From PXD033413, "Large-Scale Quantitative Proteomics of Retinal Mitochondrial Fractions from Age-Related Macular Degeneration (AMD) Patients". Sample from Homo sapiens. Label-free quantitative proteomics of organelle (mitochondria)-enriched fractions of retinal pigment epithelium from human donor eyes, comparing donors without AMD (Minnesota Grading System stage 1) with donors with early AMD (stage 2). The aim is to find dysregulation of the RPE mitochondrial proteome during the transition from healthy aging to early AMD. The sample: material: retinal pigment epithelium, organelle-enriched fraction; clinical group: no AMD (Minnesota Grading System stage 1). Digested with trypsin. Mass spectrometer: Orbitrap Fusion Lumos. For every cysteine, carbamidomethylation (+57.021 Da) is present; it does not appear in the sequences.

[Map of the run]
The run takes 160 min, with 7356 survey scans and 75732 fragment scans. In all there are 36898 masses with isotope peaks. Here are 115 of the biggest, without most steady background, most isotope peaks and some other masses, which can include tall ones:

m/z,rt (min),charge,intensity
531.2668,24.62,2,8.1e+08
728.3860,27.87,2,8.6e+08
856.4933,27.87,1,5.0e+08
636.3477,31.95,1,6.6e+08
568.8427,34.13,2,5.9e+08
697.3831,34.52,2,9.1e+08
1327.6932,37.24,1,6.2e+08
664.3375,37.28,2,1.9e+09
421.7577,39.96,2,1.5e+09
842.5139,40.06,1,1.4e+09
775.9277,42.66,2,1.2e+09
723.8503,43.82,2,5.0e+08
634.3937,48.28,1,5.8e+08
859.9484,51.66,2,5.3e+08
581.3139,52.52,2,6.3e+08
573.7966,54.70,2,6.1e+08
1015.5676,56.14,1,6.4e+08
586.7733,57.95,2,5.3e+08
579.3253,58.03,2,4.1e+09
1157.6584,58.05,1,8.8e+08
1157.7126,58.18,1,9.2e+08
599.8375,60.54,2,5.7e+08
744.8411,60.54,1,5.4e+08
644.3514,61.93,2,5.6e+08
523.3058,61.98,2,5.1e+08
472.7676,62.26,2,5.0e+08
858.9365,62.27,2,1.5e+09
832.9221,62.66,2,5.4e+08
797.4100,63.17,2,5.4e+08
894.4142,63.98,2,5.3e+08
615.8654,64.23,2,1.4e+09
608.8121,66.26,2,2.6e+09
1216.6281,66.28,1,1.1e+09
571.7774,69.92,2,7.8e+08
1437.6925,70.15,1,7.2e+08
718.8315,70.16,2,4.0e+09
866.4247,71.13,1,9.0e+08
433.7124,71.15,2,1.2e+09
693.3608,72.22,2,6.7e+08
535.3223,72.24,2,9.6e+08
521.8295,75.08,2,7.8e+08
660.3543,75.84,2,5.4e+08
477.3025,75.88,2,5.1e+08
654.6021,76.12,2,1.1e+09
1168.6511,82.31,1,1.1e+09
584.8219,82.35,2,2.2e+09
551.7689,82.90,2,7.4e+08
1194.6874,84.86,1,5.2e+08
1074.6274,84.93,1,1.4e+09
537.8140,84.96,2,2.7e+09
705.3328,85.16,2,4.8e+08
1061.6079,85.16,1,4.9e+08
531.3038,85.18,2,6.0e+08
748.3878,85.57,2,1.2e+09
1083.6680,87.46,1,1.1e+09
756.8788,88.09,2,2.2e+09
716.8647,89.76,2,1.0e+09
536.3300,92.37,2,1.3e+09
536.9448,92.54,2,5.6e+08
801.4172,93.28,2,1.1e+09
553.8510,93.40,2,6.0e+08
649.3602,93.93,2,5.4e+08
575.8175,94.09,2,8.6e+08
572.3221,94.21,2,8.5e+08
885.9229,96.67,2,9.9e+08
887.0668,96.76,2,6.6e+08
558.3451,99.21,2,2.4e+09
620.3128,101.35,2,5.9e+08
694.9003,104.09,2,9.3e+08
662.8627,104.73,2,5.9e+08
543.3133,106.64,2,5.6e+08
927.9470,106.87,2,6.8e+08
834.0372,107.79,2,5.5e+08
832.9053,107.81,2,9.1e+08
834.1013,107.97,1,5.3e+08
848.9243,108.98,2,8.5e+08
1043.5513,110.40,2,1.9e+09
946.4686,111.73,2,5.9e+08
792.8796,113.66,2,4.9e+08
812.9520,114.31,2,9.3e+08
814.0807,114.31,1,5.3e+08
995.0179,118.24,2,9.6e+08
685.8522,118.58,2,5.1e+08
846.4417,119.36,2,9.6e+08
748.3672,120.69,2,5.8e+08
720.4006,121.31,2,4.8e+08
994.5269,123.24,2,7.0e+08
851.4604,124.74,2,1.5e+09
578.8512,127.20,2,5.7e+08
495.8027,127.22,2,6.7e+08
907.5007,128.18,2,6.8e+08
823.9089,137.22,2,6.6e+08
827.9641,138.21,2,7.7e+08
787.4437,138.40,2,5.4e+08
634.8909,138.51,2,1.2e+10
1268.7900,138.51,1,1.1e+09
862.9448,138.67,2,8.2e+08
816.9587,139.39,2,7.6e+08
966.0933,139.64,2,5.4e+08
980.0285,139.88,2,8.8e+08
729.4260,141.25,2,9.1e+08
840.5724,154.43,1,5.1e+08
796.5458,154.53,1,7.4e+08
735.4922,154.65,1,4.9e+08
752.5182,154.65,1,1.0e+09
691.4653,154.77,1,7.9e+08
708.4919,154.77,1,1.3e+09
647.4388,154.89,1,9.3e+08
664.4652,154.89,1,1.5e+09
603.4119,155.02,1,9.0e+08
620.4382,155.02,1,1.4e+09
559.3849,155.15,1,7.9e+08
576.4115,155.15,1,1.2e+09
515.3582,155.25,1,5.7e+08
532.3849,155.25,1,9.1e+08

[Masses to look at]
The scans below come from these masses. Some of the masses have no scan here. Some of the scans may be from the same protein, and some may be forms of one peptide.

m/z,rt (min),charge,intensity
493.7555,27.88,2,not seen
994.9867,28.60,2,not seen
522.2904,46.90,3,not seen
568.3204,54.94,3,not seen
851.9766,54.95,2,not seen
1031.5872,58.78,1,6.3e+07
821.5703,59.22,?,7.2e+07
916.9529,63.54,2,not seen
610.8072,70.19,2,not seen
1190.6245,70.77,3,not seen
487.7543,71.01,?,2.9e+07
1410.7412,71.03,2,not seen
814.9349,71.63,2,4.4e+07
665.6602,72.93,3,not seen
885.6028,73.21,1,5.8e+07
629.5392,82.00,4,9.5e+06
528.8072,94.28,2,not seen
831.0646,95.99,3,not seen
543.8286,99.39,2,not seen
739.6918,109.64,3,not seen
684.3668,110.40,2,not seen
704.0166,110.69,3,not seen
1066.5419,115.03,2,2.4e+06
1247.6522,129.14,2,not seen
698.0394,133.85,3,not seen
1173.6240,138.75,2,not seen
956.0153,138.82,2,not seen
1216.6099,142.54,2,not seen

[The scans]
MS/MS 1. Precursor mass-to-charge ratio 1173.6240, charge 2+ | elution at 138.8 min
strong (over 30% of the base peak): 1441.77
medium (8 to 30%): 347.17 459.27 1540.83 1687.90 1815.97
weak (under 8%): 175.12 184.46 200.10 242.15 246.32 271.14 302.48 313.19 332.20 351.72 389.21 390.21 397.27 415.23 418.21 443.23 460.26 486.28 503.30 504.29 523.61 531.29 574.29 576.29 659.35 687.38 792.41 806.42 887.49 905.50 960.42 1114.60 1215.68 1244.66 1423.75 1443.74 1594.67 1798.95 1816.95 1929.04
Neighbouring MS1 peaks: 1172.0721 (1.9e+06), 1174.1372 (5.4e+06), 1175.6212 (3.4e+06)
Best match: FAQALQFVPETQVSLLDNGLR - 0.99
From: Cytochrome b-c1 complex subunit 1, mitochondrial (UQCRC1, P31930)
Marked peaks:
y1 175.12
internal-AQ 200.10
internal-LQ 242.15
internal-AQA 271.14
internal-QAL 313.19
b3 347.17
internal-LQF 389.21
a4 390.21
b4 418.21
y4 459.27
internal-ALQF 460.26
a5 503.30
b5 531.29
y5 574.29
b6 659.35
y6 687.38
b7 806.42
y8 887.49
b8 905.50
y11 1215.68
y13-H2O 1423.75
y13 1441.77
y14 1540.83
y15 1687.90
y16-NH3 1798.95
y16 1815.97
y17 1929.04

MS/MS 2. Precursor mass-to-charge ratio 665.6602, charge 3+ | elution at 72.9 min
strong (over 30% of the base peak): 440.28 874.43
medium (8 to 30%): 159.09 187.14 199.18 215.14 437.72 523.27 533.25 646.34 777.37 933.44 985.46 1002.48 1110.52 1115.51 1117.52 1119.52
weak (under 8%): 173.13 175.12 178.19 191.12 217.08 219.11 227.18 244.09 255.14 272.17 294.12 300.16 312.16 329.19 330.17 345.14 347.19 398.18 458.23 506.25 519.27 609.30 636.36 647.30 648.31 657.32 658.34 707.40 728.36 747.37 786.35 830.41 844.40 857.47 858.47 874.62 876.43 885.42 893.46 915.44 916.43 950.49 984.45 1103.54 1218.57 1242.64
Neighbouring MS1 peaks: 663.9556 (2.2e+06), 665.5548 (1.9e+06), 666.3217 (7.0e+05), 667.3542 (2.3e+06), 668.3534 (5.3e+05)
Best match: LLAQECAVCGWALPHNR - 0.99
From: E3 ubiquitin-protein ligase RNF31 (RNF31, Q96EP0)
Marked peaks:
W immonium 159.09
y1 175.12
a2 199.18
b2 227.18
y4-NH3 506.25
y4 523.27
y5 636.36
y6 707.40
y7 893.46
y8 950.49
y9 1110.52

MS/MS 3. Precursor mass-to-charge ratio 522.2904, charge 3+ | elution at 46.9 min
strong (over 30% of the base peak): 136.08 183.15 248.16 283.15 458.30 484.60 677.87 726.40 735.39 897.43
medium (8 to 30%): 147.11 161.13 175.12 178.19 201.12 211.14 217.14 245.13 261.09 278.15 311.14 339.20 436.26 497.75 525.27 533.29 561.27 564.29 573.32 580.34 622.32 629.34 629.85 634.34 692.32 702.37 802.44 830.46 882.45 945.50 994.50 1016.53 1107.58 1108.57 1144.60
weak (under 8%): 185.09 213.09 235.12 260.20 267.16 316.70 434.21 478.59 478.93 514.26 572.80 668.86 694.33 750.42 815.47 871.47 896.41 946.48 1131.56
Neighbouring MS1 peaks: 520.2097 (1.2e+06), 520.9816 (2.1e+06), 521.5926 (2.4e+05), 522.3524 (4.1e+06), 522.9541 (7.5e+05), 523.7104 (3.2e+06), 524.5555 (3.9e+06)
Best match: not identified

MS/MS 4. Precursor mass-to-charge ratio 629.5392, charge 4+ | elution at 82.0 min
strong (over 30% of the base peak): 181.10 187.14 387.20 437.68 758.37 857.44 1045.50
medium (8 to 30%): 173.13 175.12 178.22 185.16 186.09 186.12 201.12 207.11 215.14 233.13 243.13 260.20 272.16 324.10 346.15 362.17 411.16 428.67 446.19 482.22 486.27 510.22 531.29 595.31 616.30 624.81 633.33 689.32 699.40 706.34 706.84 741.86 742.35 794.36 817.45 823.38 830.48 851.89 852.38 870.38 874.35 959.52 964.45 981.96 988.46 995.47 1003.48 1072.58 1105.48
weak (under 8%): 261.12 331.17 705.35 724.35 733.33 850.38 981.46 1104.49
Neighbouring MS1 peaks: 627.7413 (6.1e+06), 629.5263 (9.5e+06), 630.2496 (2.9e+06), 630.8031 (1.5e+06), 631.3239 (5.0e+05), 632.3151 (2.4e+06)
Best match: YCGKPYTYAYGLGLNHFVPDR with an aluminium ion in place of three protons (+23.958 Da) (unlocalised) - 0.40
From: Retinoid isomerohydrolase (RPE65, Q16518), if the peptide is right
Marked peaks:
y1 175.12
b2 324.10
internal-CGK 346.15
internal-PYT 362.17
y3 411.16
y7-NH3^2+ 446.19
y4 510.22
y11-NH3^2+ 616.30
y11^2+ 624.81
y12^2+ 706.34
y12^2+ isotope 706.84
y13-NH3^2+ 733.33
y13^2+ 741.86
y6 794.36
y14^2+ 823.38
b7-H2O 852.38
b7 870.38
y17-NH3^2+ 995.47
b17^2+ 1003.48
b9 1104.49
b9 isotope 1105.48

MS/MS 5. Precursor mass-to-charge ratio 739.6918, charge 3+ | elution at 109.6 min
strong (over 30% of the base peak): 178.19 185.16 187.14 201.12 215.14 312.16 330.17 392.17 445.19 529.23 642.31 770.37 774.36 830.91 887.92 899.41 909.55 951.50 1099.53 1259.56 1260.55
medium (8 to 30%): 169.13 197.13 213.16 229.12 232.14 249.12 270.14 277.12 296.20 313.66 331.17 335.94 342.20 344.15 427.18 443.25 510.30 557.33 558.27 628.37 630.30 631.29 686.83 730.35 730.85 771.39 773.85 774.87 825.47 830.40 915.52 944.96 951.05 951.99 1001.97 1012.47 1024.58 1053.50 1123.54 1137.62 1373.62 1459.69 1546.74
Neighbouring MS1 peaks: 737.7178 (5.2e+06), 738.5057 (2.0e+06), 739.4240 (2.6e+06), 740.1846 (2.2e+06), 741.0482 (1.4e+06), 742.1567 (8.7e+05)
Best match: LTDLDLSSLCSLEQLHCGR - 0.99
From: PH domain leucine-rich repeat-containing protein phosphatase 2 (PHLPP2, Q6ZVD8)
Marked peaks:
a2 187.14
b2-H2O 197.13
internal-LS 201.12
b2 215.14
internal-DL 229.12
y2 232.14
b3-H2O 312.16
b3 330.17
internal-LDL 342.20
internal-DLD 344.15
y3 392.17
b4 443.25
internal-TDLD 445.19
y4 529.23
b5 558.27
y10^2+ 630.30
y5 642.31
y11^2+ 686.83
y12^2+ 730.35
y12^2+ isotope 730.85
y6 770.37
y13^2+ 773.85
y13^2+ isotope 774.36
y14^2+ 830.40
y14^2+ isotope 830.91
y15^2+ 887.92
y7 899.41
y17^2+ 1001.97
y9 1099.53
y10 1259.56
y12 1459.69

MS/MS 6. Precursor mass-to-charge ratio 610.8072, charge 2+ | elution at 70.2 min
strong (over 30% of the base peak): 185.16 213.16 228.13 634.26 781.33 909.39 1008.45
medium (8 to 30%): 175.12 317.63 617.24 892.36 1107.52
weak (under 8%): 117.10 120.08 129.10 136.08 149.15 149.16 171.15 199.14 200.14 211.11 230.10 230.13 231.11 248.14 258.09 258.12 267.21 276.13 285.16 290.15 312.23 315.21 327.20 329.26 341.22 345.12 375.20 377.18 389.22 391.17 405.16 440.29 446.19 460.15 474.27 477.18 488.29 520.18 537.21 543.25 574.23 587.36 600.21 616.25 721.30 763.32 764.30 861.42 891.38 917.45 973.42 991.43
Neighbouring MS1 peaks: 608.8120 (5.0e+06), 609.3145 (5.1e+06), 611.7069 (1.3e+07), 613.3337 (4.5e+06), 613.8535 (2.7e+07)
Best match: IVVQFPCSDR - 0.99
From: Retinoid isomerohydrolase (RPE65, Q16518)
Marked peaks:
F immonium 120.08
internal-VV-CO 171.15
y1 175.12
a2 185.16
internal-VV 199.14
internal-VQ-CO 200.14
b2 213.16
internal-VQ 228.13
internal-PC-CO 230.10
internal-QF-CO 248.14
internal-PC 258.09
internal-QF 276.13
y2 290.15
b3 312.23
y5^2+ 317.63
internal-VVQ 327.20
internal-PCS 345.12
internal-VQF 375.20
y3 377.18
y6^2+ 391.17
internal-FPC 405.16
b4 440.29
y7-H2O^2+ 446.19
internal-PCSD 460.15
internal-VVQF 474.27
y4-NH3 520.18
y4 537.21
b5 587.36
y5-H2O 616.25
y5-NH3 617.24
y5 634.26
y6-H2O 763.32
y6-NH3 764.30
y6 781.33
y7-H2O 891.38
y7-NH3 892.36
y7 909.39
y8-NH3 991.43
y8 1008.45
y9 1107.52

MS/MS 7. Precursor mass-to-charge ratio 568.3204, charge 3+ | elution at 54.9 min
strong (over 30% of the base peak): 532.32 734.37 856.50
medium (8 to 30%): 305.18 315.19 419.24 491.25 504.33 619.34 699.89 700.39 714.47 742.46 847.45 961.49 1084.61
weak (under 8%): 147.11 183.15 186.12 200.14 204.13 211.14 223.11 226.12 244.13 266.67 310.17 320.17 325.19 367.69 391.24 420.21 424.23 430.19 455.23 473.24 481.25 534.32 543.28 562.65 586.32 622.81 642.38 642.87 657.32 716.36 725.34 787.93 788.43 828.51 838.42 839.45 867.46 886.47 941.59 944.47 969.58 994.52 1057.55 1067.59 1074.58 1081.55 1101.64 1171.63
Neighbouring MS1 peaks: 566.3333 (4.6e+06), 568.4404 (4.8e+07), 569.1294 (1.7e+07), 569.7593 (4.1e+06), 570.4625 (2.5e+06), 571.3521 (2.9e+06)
Best match: RYVLPLNIDKADTGK - 0.99
From: Retinoid isomerohydrolase (RPE65, Q16518)
Marked peaks:
y1 147.11
internal-LP-CO 183.15
y2-H2O 186.12
internal-KA 200.14
y2 204.13
internal-LP 211.14
internal-DK 244.13
b4^2+ 266.67
y3 305.18
y6^2+ 310.17
b5^2+ 315.19
b2 320.17
internal-PLN 325.19
y7^2+ 367.69
a3 391.24
b3 419.24
y4 420.21
y8^2+ 424.23
internal-DKAD 430.19
y5-H2O 473.24
y9^2+ 481.25
y5 491.25
a4 504.33
b4 532.32
prec-NH3^3+ 562.65
y11^2+ 586.32
y6 619.34
b11^2+ 642.38
b11^2+ isotope 642.87
b12^2+ 699.89
b12^2+ isotope 700.39
a6 714.47
y7-H2O 716.36
y7 734.37
b6 742.46
a7 828.51
y8 847.45
b7 856.50
a8 941.59
y9-NH3 944.47
y9 961.49
b8 969.58
y10-NH3 1057.55
b9-NH3 1067.59
y10 1074.58
b9 1084.61
y11 1171.63
Probably mixed in: AGQTTYSGVIDCFRK, 3+, precursor 568.28. Ions: y5 725.34, y6 838.42, y8 994.52, y9 1081.55

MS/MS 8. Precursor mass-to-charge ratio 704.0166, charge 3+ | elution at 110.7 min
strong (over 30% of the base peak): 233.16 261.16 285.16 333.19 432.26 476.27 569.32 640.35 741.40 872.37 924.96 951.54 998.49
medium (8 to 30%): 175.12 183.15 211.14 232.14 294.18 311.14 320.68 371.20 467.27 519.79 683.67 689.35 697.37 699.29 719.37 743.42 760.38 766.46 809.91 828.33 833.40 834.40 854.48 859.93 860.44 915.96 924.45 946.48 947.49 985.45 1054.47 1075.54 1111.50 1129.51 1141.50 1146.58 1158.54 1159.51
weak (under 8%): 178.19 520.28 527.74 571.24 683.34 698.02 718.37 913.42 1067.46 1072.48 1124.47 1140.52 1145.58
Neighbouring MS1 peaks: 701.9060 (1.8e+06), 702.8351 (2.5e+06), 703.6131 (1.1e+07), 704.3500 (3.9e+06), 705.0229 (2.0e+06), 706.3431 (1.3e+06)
Best match: LFETVEELSSPLTAHVTGR with an aluminium ion in place of three protons (+23.958 Da) (unlocalised) - 0.90
From: Retinoid isomerohydrolase (RPE65, Q16518)
Marked peaks:
y1 175.12
internal-PL-CO 183.15
internal-PL 211.14
y2 232.14
a2 233.16
b2 261.16
y5^2+ 285.16
y6^2+ 320.68
y3 333.19
y7^2+ 371.20
y4 432.26
y9-H2O^2+ 467.27
y9^2+ 476.27
y10^2+ 519.79
y5 569.32
y6 640.35
prec-H2O^3+ 698.02
y7 741.40
y8 854.48
b7 872.37
y9 951.54
b8 985.45
b9-H2O 1054.47
b9 1072.48
b10-H2O 1141.50
b10 1159.51

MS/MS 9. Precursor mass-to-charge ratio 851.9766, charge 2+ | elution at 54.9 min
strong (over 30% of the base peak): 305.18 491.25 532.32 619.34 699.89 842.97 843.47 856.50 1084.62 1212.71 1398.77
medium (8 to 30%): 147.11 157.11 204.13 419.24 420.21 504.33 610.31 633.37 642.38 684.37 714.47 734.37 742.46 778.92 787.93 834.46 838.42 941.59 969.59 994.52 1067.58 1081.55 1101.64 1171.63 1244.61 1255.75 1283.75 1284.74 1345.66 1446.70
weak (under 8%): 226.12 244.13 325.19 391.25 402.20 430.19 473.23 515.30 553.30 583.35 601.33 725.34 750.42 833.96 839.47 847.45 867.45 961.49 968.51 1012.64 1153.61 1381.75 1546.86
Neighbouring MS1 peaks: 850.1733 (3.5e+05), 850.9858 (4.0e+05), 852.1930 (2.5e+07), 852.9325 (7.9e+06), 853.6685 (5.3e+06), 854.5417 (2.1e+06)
The same neutral mass as scan 7, in a different charge state and at about the same time. Recurring here: scan 7's y3, y4, y5, y6, y7, y8, y9 and y11.
Best match: RYVLPLNIDKADTGK - 0.99
From: Retinoid isomerohydrolase (RPE65, Q16518)
Marked peaks:
y1 147.11
y2 204.13
internal-DK 244.13
y3 305.18
internal-PLN 325.19
a3 391.25
b3 419.24
y4 420.21
internal-DKAD 430.19
y5-H2O 473.23
y5 491.25
a4 504.33
b4-NH3 515.30
b4 532.32
internal-PLNID 553.30
y6-H2O 601.33
y6 619.34
b11-H2O^2+ 633.37
b11^2+ 642.38
b12^2+ 699.89
a6 714.47
y7 734.37
b6 742.46
b13^2+ 750.42
b14^2+ 778.92
prec-H2O^2+ 842.97
prec-NH3^2+ 843.47
y8 847.45
b7 856.50
a8 941.59
y9 961.49
b8 969.59
b9-NH3 1067.58
b9 1084.62
y11-H2O 1153.61
y11 1171.63
b10 1212.71
a11 1255.75
b11 1283.75
b12-NH3 1381.75
b12 1398.77
y14 1546.86
Probably mixed in: AGQTTYSGVIDCFRK, 2+, precursor 851.91. Ions: y4 610.31, y5 725.34, y6 838.42, y8 994.52, y9 1081.55, y10 1244.61, y11 1345.66, y12 1446.70

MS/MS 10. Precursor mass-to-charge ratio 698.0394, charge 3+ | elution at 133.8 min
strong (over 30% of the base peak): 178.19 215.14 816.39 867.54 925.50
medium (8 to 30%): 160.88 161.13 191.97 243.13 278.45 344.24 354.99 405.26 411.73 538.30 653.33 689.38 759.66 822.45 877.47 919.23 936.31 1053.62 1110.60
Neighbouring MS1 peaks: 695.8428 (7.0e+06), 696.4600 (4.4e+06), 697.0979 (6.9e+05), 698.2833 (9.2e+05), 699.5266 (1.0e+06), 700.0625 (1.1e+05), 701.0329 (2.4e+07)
Best match: LEPTERPLQIVYDYLSR - 0.90
From: PH domain leucine-rich repeat-containing protein phosphatase 2 (PHLPP2, Q6ZVD8)
Marked peaks:
a2 215.14
b2 243.13
y4 538.30
y5 653.33
y6 816.39
y15^2+ 925.50

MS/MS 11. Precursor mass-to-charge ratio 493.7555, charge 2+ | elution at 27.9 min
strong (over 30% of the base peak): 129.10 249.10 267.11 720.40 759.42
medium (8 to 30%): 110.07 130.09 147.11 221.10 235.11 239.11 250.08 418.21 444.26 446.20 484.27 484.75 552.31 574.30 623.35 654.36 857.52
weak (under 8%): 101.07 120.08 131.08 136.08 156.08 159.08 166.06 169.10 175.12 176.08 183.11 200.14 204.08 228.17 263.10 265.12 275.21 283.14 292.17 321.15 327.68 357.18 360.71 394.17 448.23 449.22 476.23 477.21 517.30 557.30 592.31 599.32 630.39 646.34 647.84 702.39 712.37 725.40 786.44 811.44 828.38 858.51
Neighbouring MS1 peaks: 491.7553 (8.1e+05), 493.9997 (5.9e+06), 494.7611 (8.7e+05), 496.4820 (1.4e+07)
Best match: EHPAGGYKK - 0.99
From: Retinoid isomerohydrolase (RPE65, Q16518)
Marked peaks:
H immonium 110.07
y1-H2O 129.10
y1-NH3 130.09
Y immonium 136.08
y1 147.11
internal-PA 169.10
a2 239.11
b2-H2O 249.10
b2 267.11
y2 275.21
internal-PAGG 283.14
internal-YK 292.17
y7^2+ 360.71
internal-PAGGY 446.20
prec-H2O^2+ 484.75
internal-PAGGYK 574.30
y6 623.35
y7 720.40

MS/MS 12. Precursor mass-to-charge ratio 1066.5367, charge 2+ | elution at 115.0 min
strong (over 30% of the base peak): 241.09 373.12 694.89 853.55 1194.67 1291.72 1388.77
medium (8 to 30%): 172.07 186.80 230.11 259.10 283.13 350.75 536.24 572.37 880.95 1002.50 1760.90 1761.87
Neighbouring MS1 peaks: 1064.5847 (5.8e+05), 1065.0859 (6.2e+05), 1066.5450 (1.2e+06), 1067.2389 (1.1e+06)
Best match: NGSLPDCPPPEDPAIAQLLK - 0.90
From: Phosphoinositide 3-kinase regulatory subunit 4 (PIK3R4, Q99570)
Marked peaks:
b2 172.07
b3-H2O 241.09
b3 259.10
internal-PDC 373.12
y13^2+ 694.89
y8 853.55
y16^2+ 880.95
y11 1194.67
y12 1291.72
y13 1388.77
y16 1760.90

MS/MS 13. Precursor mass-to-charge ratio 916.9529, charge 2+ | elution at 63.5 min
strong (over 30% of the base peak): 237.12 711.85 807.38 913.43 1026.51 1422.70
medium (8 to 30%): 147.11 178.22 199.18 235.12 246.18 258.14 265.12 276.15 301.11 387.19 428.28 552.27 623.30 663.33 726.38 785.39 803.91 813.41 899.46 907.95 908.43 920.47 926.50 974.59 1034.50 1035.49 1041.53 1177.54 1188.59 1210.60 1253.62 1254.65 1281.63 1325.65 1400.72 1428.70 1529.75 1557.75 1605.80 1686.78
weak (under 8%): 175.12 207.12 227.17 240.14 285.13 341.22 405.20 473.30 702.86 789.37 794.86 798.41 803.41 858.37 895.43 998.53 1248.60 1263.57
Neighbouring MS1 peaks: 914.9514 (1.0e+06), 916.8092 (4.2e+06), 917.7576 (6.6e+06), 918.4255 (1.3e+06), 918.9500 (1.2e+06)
Best match: SRGPATVEDLPSAFEEK - 0.99
From: PDZ domain-containing protein GIPC1 (GIPC1, O14908)
Marked peaks:
y1 147.11
y2-H2O 258.14
y2 276.15
y3-H2O 387.19
y3 405.20
y4 552.27
y5 623.30
y7-H2O 789.37
b8 798.41
y7 807.38
b9-H2O 895.43
prec-H2O^2+ 907.95
prec-NH3^2+ 908.43
b9 913.43
y8 920.47
a10 998.53
b10 1026.51
y9 1035.49
b12 1210.60
b13 1281.63
a14 1400.72
b14 1428.70
a15 1529.75
b15 1557.75
b16 1686.78

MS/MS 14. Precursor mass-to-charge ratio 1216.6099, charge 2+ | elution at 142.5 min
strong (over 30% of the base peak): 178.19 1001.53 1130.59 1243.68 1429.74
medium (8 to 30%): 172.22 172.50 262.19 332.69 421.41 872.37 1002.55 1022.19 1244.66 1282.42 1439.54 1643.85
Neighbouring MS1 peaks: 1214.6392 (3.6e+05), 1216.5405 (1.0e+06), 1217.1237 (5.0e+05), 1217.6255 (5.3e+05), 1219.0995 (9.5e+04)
Best match: AILCSDETIWLEPEVLFSGPR - 0.90
From: Retinoid isomerohydrolase (RPE65, Q16518)
Marked peaks:
b8-H2O 872.37
y9 1001.53
y10 1130.59
y11 1243.68
y12 1429.74
y14 1643.85

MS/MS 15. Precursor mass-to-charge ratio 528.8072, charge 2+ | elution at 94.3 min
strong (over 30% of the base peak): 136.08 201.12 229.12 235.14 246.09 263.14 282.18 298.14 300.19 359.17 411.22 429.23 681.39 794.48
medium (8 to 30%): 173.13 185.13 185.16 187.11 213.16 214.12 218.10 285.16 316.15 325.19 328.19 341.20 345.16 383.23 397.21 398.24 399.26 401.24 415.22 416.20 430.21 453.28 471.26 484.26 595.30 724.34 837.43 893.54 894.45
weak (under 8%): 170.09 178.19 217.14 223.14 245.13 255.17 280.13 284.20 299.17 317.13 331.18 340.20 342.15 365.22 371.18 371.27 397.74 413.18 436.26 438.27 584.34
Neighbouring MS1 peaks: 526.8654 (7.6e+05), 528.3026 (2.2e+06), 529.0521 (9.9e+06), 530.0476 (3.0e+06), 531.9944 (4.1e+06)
Best match: YVLPLNID[-18.0106]K - 0.85
From: Retinoid isomerohydrolase (RPE65, Q16518)
Marked peaks:
Y immonium 136.08
a2 235.14
b2-H2O 245.13
b2 263.14
internal-PLN 325.19
y6^2+ 341.20
y7^2+ 397.74
y8-H2O^2+ 438.27
y4 471.26
y5 584.34
y6 681.39
y7 794.48
y8 893.54

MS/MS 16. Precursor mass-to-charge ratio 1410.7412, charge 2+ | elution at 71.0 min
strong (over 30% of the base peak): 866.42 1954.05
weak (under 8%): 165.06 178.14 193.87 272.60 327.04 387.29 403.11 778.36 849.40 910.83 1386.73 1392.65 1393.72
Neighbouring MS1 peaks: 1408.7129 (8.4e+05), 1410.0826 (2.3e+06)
Best match: unknown

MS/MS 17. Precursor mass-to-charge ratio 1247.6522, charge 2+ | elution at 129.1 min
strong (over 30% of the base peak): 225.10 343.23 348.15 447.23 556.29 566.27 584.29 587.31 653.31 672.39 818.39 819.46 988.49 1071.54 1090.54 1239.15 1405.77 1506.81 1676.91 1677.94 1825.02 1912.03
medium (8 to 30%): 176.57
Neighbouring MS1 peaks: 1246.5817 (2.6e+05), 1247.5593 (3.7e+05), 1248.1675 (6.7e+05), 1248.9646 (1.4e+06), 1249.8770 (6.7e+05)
Best match: PSYVHSFGLTPNYIVFVETPVK - 0.90
From: Retinoid isomerohydrolase (RPE65, Q16518)
Marked peaks:
internal-HS 225.10
y3 343.23
b3 348.15
b4 447.23
y5-NH3 556.29
b5-H2O 566.27
b5 584.29
b6-H2O 653.31
y6 672.39
b7 818.39
y7 819.46
b9 988.49
b10-H2O 1071.54
prec-NH3^2+ 1239.15
y12 1405.77
y13 1506.81
y15 1676.91

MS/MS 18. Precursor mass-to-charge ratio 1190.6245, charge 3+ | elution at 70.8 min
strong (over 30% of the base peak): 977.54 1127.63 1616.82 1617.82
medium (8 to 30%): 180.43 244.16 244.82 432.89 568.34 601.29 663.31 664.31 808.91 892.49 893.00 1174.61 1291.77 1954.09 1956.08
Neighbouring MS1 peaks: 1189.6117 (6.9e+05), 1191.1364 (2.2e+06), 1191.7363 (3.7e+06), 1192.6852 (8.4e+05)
Best match: unassigned

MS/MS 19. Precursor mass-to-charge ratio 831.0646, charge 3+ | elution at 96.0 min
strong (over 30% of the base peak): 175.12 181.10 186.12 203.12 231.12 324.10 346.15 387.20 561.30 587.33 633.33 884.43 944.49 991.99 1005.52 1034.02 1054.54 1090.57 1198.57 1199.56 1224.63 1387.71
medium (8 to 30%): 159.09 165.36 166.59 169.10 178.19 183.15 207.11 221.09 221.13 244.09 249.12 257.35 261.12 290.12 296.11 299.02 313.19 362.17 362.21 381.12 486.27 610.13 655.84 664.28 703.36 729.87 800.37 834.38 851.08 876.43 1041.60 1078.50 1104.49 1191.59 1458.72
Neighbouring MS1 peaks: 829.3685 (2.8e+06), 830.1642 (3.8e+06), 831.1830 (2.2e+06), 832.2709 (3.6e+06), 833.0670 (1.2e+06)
Best match: YCGKPYTYAYGLGLNHFVPDR - 0.99
From: Retinoid isomerohydrolase (RPE65, Q16518)
Marked peaks:
y1 175.12
a2 296.11
b2 324.10
internal-CGK 346.15
internal-PYT 362.17
b3 381.12
y3 387.20
y4 486.27
y5 633.33
y13^2+ 729.87
y17^2+ 991.99
y9 1054.54
b9 1104.49
y12 1387.71

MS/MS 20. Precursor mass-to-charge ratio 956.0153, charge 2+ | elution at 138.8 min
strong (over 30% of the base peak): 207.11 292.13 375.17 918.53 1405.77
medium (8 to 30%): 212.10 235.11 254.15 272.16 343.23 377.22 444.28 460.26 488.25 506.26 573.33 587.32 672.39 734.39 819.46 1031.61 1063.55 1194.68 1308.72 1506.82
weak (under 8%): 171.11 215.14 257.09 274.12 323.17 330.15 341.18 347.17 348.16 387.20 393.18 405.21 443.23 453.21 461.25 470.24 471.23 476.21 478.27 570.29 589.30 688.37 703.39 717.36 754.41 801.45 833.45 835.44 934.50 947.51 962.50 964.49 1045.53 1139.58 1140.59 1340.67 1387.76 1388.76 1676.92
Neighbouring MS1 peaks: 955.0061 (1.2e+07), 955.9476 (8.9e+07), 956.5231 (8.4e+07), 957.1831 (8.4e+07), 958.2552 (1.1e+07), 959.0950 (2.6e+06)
Against scan 17, this peptide measures about 583.27 Da lighter. The peaks in common include scan 17's y3, y6, y7, y12, y13 and y15. Moved by the same mass: scan 17's b9 to 405.21 (b4 here).
Best match: SFGLTPNYIVFVETPVK - 0.99
From: Retinoid isomerohydrolase (RPE65, Q16518)
Marked peaks:
internal-GL 171.11
a2 207.11
internal-PN 212.10
internal-LT 215.14
b2 235.11
internal-GLT-H2O 254.15
internal-GLT 272.16
b3-H2O 274.12
b3 292.13
y3 343.23
internal-PNY 375.17
a4 377.22
b4-H2O 387.20
b4 405.21
y4 444.28
internal-TPNY 476.21
a5 478.27
b5-H2O 488.25
b5 506.26
y5 573.33
internal-PNYIV 587.32
y6 672.39
y12^2+ 703.39
b7 717.36
internal-PNYIVF 734.39
y7-H2O 801.45
y7 819.46
y8 918.53
prec-NH3^2+ 947.51
y9 1031.61
y10 1194.68
y11 1308.72
y12-H2O 1387.76
y12-H2O isotope 1388.76
y12 1405.77
y13 1506.82
y15 1676.92

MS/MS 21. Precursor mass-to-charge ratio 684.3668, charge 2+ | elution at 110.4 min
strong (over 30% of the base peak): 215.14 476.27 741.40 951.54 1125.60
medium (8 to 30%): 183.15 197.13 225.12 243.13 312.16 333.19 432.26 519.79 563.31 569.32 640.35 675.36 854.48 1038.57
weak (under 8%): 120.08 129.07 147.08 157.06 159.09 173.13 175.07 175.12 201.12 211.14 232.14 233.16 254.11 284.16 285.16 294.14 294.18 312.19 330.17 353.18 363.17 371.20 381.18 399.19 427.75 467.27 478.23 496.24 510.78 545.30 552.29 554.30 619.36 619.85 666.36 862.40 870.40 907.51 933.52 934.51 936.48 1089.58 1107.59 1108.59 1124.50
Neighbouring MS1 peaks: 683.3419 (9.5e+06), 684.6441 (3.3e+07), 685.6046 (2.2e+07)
Relative to scan 8, this peptide measures about 742.31 Da lighter. Shared peaks include that scan's y5, y6, y7, y7^2+, y8, y9, y9^2+ and y10^2+. Shifted by that mass: scan 8's b8 to 243.13 (b2 here), b9 to 330.17 (b3 here).
Best match: ELSSPLTAHVTGR - 0.99
From: Retinoid isomerohydrolase (RPE65, Q16518)
Marked peaks:
internal-SS-CO 147.08
internal-SS-H2O 157.06
internal-LS-CO 173.13
internal-SS 175.07
y1 175.12
internal-PL-CO 183.15
internal-LS 201.12
internal-PL 211.14
a2 215.14
b2-H2O 225.12
y2 232.14
b2 243.13
internal-PLT-H2O 294.18
b3-H2O 312.16
internal-PLT 312.19
b3 330.17
y3 333.19
y7^2+ 371.20
b4-H2O 399.19
y8^2+ 427.75
y4 432.26
y9-H2O^2+ 467.27
y9^2+ 476.27
b5-H2O 496.24
y10-H2O^2+ 510.78
y10^2+ 519.79
y5-NH3 552.29
y11-H2O^2+ 554.30
y11^2+ 563.31
y5 569.32
internal-PLTAHV 619.36
y12^2+ 619.85
y6 640.35
prec-H2O^2+ 675.36
y7 741.40
y8 854.48
y9-H2O 933.52
y9-NH3 934.51
b9 936.48
y9 951.54
y10 1038.57
y11-H2O 1107.59
y11 1125.60

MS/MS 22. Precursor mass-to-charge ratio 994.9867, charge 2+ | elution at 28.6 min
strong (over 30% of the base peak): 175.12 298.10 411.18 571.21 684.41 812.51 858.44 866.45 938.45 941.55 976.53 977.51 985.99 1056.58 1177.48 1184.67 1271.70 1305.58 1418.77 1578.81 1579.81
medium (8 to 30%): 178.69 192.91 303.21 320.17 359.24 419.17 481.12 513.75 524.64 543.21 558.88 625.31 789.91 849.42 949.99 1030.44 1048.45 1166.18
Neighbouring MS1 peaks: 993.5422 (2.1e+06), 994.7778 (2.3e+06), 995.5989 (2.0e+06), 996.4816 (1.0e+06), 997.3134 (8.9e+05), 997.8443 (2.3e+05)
Best match: ICHCFSKDEKPVEAIR - 0.99
From: DnaJ homolog subfamily C member 3 (DNAJC3, Q13217)
Marked peaks:
y1 175.12
internal-CH 298.10
y3 359.24
b3 411.18
b4 571.21
y6 684.41
y13^2+ 789.91
y7 812.51
y14-H2O^2+ 849.42
y14^2+ 858.44
y15^2+ 938.45
y8 941.55
prec-H2O^2+ 985.99
b8-H2O 1030.44
b8 1048.45
y9 1056.58
b9 1177.48
y10 1184.67
y11 1271.70
b10 1305.58
y12 1418.77
y13 1578.81
y13 isotope 1579.81

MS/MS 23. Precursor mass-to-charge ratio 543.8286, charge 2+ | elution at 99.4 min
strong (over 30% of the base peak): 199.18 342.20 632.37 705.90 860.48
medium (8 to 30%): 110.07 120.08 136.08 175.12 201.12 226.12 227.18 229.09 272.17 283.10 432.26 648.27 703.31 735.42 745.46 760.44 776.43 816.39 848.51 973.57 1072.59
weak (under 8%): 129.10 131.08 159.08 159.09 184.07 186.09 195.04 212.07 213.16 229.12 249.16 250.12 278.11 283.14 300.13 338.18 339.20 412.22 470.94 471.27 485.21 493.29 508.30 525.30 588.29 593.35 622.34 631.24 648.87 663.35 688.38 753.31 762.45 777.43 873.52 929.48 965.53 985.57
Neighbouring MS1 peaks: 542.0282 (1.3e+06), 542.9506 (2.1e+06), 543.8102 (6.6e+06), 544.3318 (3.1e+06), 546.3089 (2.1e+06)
Best match: LIDISIGSLR - 0.99
From: Kinase suppressor of Ras 1 (KSR1, Q8IVT5)
Marked peaks:
y1 175.12
a2 199.18
internal-IS 201.12
b2 227.18
internal-ID 229.12
b3 342.20
y4 432.26
y6 632.37
y7 745.46
y8 860.48
y9 973.57

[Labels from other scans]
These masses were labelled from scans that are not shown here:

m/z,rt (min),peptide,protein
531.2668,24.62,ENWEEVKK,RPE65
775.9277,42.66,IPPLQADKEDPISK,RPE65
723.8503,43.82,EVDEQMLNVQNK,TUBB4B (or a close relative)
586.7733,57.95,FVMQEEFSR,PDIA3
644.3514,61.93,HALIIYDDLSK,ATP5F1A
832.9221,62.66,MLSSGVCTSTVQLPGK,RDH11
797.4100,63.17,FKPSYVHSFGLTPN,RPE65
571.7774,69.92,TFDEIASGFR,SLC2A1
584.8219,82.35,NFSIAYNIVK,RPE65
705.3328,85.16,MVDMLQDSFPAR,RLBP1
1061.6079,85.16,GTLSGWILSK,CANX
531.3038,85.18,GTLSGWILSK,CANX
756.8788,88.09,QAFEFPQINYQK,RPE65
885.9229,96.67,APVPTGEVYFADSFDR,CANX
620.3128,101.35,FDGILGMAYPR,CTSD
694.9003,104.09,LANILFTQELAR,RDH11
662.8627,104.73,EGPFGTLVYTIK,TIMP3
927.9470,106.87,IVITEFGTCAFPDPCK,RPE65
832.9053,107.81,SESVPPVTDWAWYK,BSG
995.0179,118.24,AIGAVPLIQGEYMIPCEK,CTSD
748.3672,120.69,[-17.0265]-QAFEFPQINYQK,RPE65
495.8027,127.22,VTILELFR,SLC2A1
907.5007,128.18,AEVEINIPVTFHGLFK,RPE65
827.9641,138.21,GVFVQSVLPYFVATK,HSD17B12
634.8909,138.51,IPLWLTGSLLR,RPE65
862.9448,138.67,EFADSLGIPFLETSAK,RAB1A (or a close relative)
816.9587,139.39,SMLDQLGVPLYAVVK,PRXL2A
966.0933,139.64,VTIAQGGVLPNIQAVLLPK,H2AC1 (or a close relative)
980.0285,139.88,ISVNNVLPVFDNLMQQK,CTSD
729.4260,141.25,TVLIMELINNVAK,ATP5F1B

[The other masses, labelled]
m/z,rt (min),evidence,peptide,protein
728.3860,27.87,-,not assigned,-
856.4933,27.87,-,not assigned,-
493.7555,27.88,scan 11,EHPAGGYKK,RPE65
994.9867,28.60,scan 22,ICHCFSKDEKPVEAIR,DNAJC3
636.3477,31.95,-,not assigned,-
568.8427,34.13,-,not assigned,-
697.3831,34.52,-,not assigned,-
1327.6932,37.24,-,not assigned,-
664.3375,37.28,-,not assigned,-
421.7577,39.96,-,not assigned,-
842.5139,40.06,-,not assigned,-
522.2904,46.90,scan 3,not assigned,-
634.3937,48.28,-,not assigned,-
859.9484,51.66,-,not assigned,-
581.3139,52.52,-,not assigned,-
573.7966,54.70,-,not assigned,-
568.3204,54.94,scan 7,RYVLPLNIDKADTGK,RPE65
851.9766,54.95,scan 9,RYVLPLNIDKADTGK,RPE65
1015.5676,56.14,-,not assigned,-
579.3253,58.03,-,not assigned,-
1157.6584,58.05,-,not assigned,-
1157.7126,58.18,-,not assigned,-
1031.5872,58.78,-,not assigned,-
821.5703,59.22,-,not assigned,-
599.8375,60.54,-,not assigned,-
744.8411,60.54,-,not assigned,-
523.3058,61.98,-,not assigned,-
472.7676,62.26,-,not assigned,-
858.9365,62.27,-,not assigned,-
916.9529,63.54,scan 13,SRGPATVEDLPSAFEEK,GIPC1
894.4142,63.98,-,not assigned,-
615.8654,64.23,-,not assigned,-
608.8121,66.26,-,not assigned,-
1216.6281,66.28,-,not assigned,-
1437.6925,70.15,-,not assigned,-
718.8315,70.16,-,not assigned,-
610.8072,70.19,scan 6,IVVQFPCSDR,RPE65
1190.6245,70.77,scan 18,not assigned,-
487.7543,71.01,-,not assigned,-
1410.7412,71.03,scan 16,not assigned,-
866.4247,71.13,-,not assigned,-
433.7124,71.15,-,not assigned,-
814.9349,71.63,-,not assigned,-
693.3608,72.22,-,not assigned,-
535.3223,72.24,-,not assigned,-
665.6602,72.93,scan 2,LLAQECAVCGWALPHNR,RNF31
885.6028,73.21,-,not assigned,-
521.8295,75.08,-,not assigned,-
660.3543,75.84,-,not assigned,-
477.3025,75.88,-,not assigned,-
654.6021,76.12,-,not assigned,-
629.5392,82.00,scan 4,"YCGKPYTYAYGLGLNHFVPDR, carrying an aluminium ion in place of three protons (+23.958 Da) at an undetermined site (only a guess)","RPE65, if the peptide is right"
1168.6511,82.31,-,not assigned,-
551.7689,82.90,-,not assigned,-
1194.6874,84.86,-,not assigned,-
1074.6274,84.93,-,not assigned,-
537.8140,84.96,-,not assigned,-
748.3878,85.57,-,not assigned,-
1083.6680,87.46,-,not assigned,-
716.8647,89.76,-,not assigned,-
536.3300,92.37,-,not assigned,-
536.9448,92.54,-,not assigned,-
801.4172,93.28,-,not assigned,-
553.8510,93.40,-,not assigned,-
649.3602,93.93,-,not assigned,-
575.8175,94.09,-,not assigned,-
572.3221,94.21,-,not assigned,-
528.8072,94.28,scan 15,YVLPLNID[-18.0106]K,RPE65
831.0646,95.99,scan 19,YCGKPYTYAYGLGLNHFVPDR,RPE65
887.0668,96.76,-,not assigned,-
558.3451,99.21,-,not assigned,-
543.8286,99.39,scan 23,LIDISIGSLR,KSR1
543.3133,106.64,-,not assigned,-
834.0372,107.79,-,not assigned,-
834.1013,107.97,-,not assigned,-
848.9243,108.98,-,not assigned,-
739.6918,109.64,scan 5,LTDLDLSSLCSLEQLHCGR,PHLPP2
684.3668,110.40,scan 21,ELSSPLTAHVTGR,RPE65
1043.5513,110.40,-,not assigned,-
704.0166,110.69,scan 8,"LFETVEELSSPLTAHVTGR and an aluminium ion in place of three protons (+23.958 Da), position not fixed by the fragments",RPE65
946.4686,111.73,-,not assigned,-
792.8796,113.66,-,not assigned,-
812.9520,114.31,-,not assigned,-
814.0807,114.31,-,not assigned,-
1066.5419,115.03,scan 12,NGSLPDCPPPEDPAIAQLLK,PIK3R4
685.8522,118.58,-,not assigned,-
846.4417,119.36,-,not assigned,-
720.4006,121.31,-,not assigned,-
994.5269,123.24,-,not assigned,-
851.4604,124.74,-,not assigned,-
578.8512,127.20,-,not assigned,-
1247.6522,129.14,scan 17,PSYVHSFGLTPNYIVFVETPVK,RPE65
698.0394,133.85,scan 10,LEPTERPLQIVYDYLSR,PHLPP2
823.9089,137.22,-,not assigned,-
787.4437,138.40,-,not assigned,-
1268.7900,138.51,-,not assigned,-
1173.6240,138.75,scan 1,FAQALQFVPETQVSLLDNGLR,UQCRC1
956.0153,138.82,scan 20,SFGLTPNYIVFVETPVK,RPE65
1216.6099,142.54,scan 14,AILCSDETIWLEPEVLFSGPR,RPE65
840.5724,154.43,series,"likely an ethoxylated polymer, one of a series with steps of C2H4O",-
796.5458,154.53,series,"likely an ethoxylated polymer, one of a series with steps of C2H4O",-
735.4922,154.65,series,"likely an ethoxylated polymer, one of a series with steps of C2H4O",-
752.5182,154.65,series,"likely an ethoxylated polymer, one of a series with steps of C2H4O",-
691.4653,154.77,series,"likely an ethoxylated polymer, one of a series with steps of C2H4O",-
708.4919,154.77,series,"likely an ethoxylated polymer, one of a series with steps of C2H4O",-
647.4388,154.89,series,"likely an ethoxylated polymer, one of a series with steps of C2H4O",-
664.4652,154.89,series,"likely an ethoxylated polymer, one of a series with steps of C2H4O",-
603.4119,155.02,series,"likely an ethoxylated polymer, one of a series with steps of C2H4O",-
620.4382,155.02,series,"likely an ethoxylated polymer, one of a series with steps of C2H4O",-
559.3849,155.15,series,"likely an ethoxylated polymer, one of a series with steps of C2H4O",-
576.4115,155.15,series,"likely an ethoxylated polymer, one of a series with steps of C2H4O",-
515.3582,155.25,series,"likely an ethoxylated polymer, one of a series with steps of C2H4O",-
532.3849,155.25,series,"likely an ethoxylated polymer, one of a series with steps of C2H4O",-

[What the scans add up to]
- Scans 5 and 10: 2 peptides of PH domain leucine-rich repeat-containing protein phosphatase 2 (PHLPP2, Q6ZVD8). These scans cover residues 97-113 and 451-469 of its 1323 residues.
- Scans 6, 7, 8, 9, 11, 14, 15, 17, 19, 20 and 21: 10 peptides of Retinoid isomerohydrolase (RPE65, Q16518). These scans cover residues 6-33, 225-234, 237-258, 367-381, 393-413 and 426-446 of its 533 residues. Scan 4 may belong here too.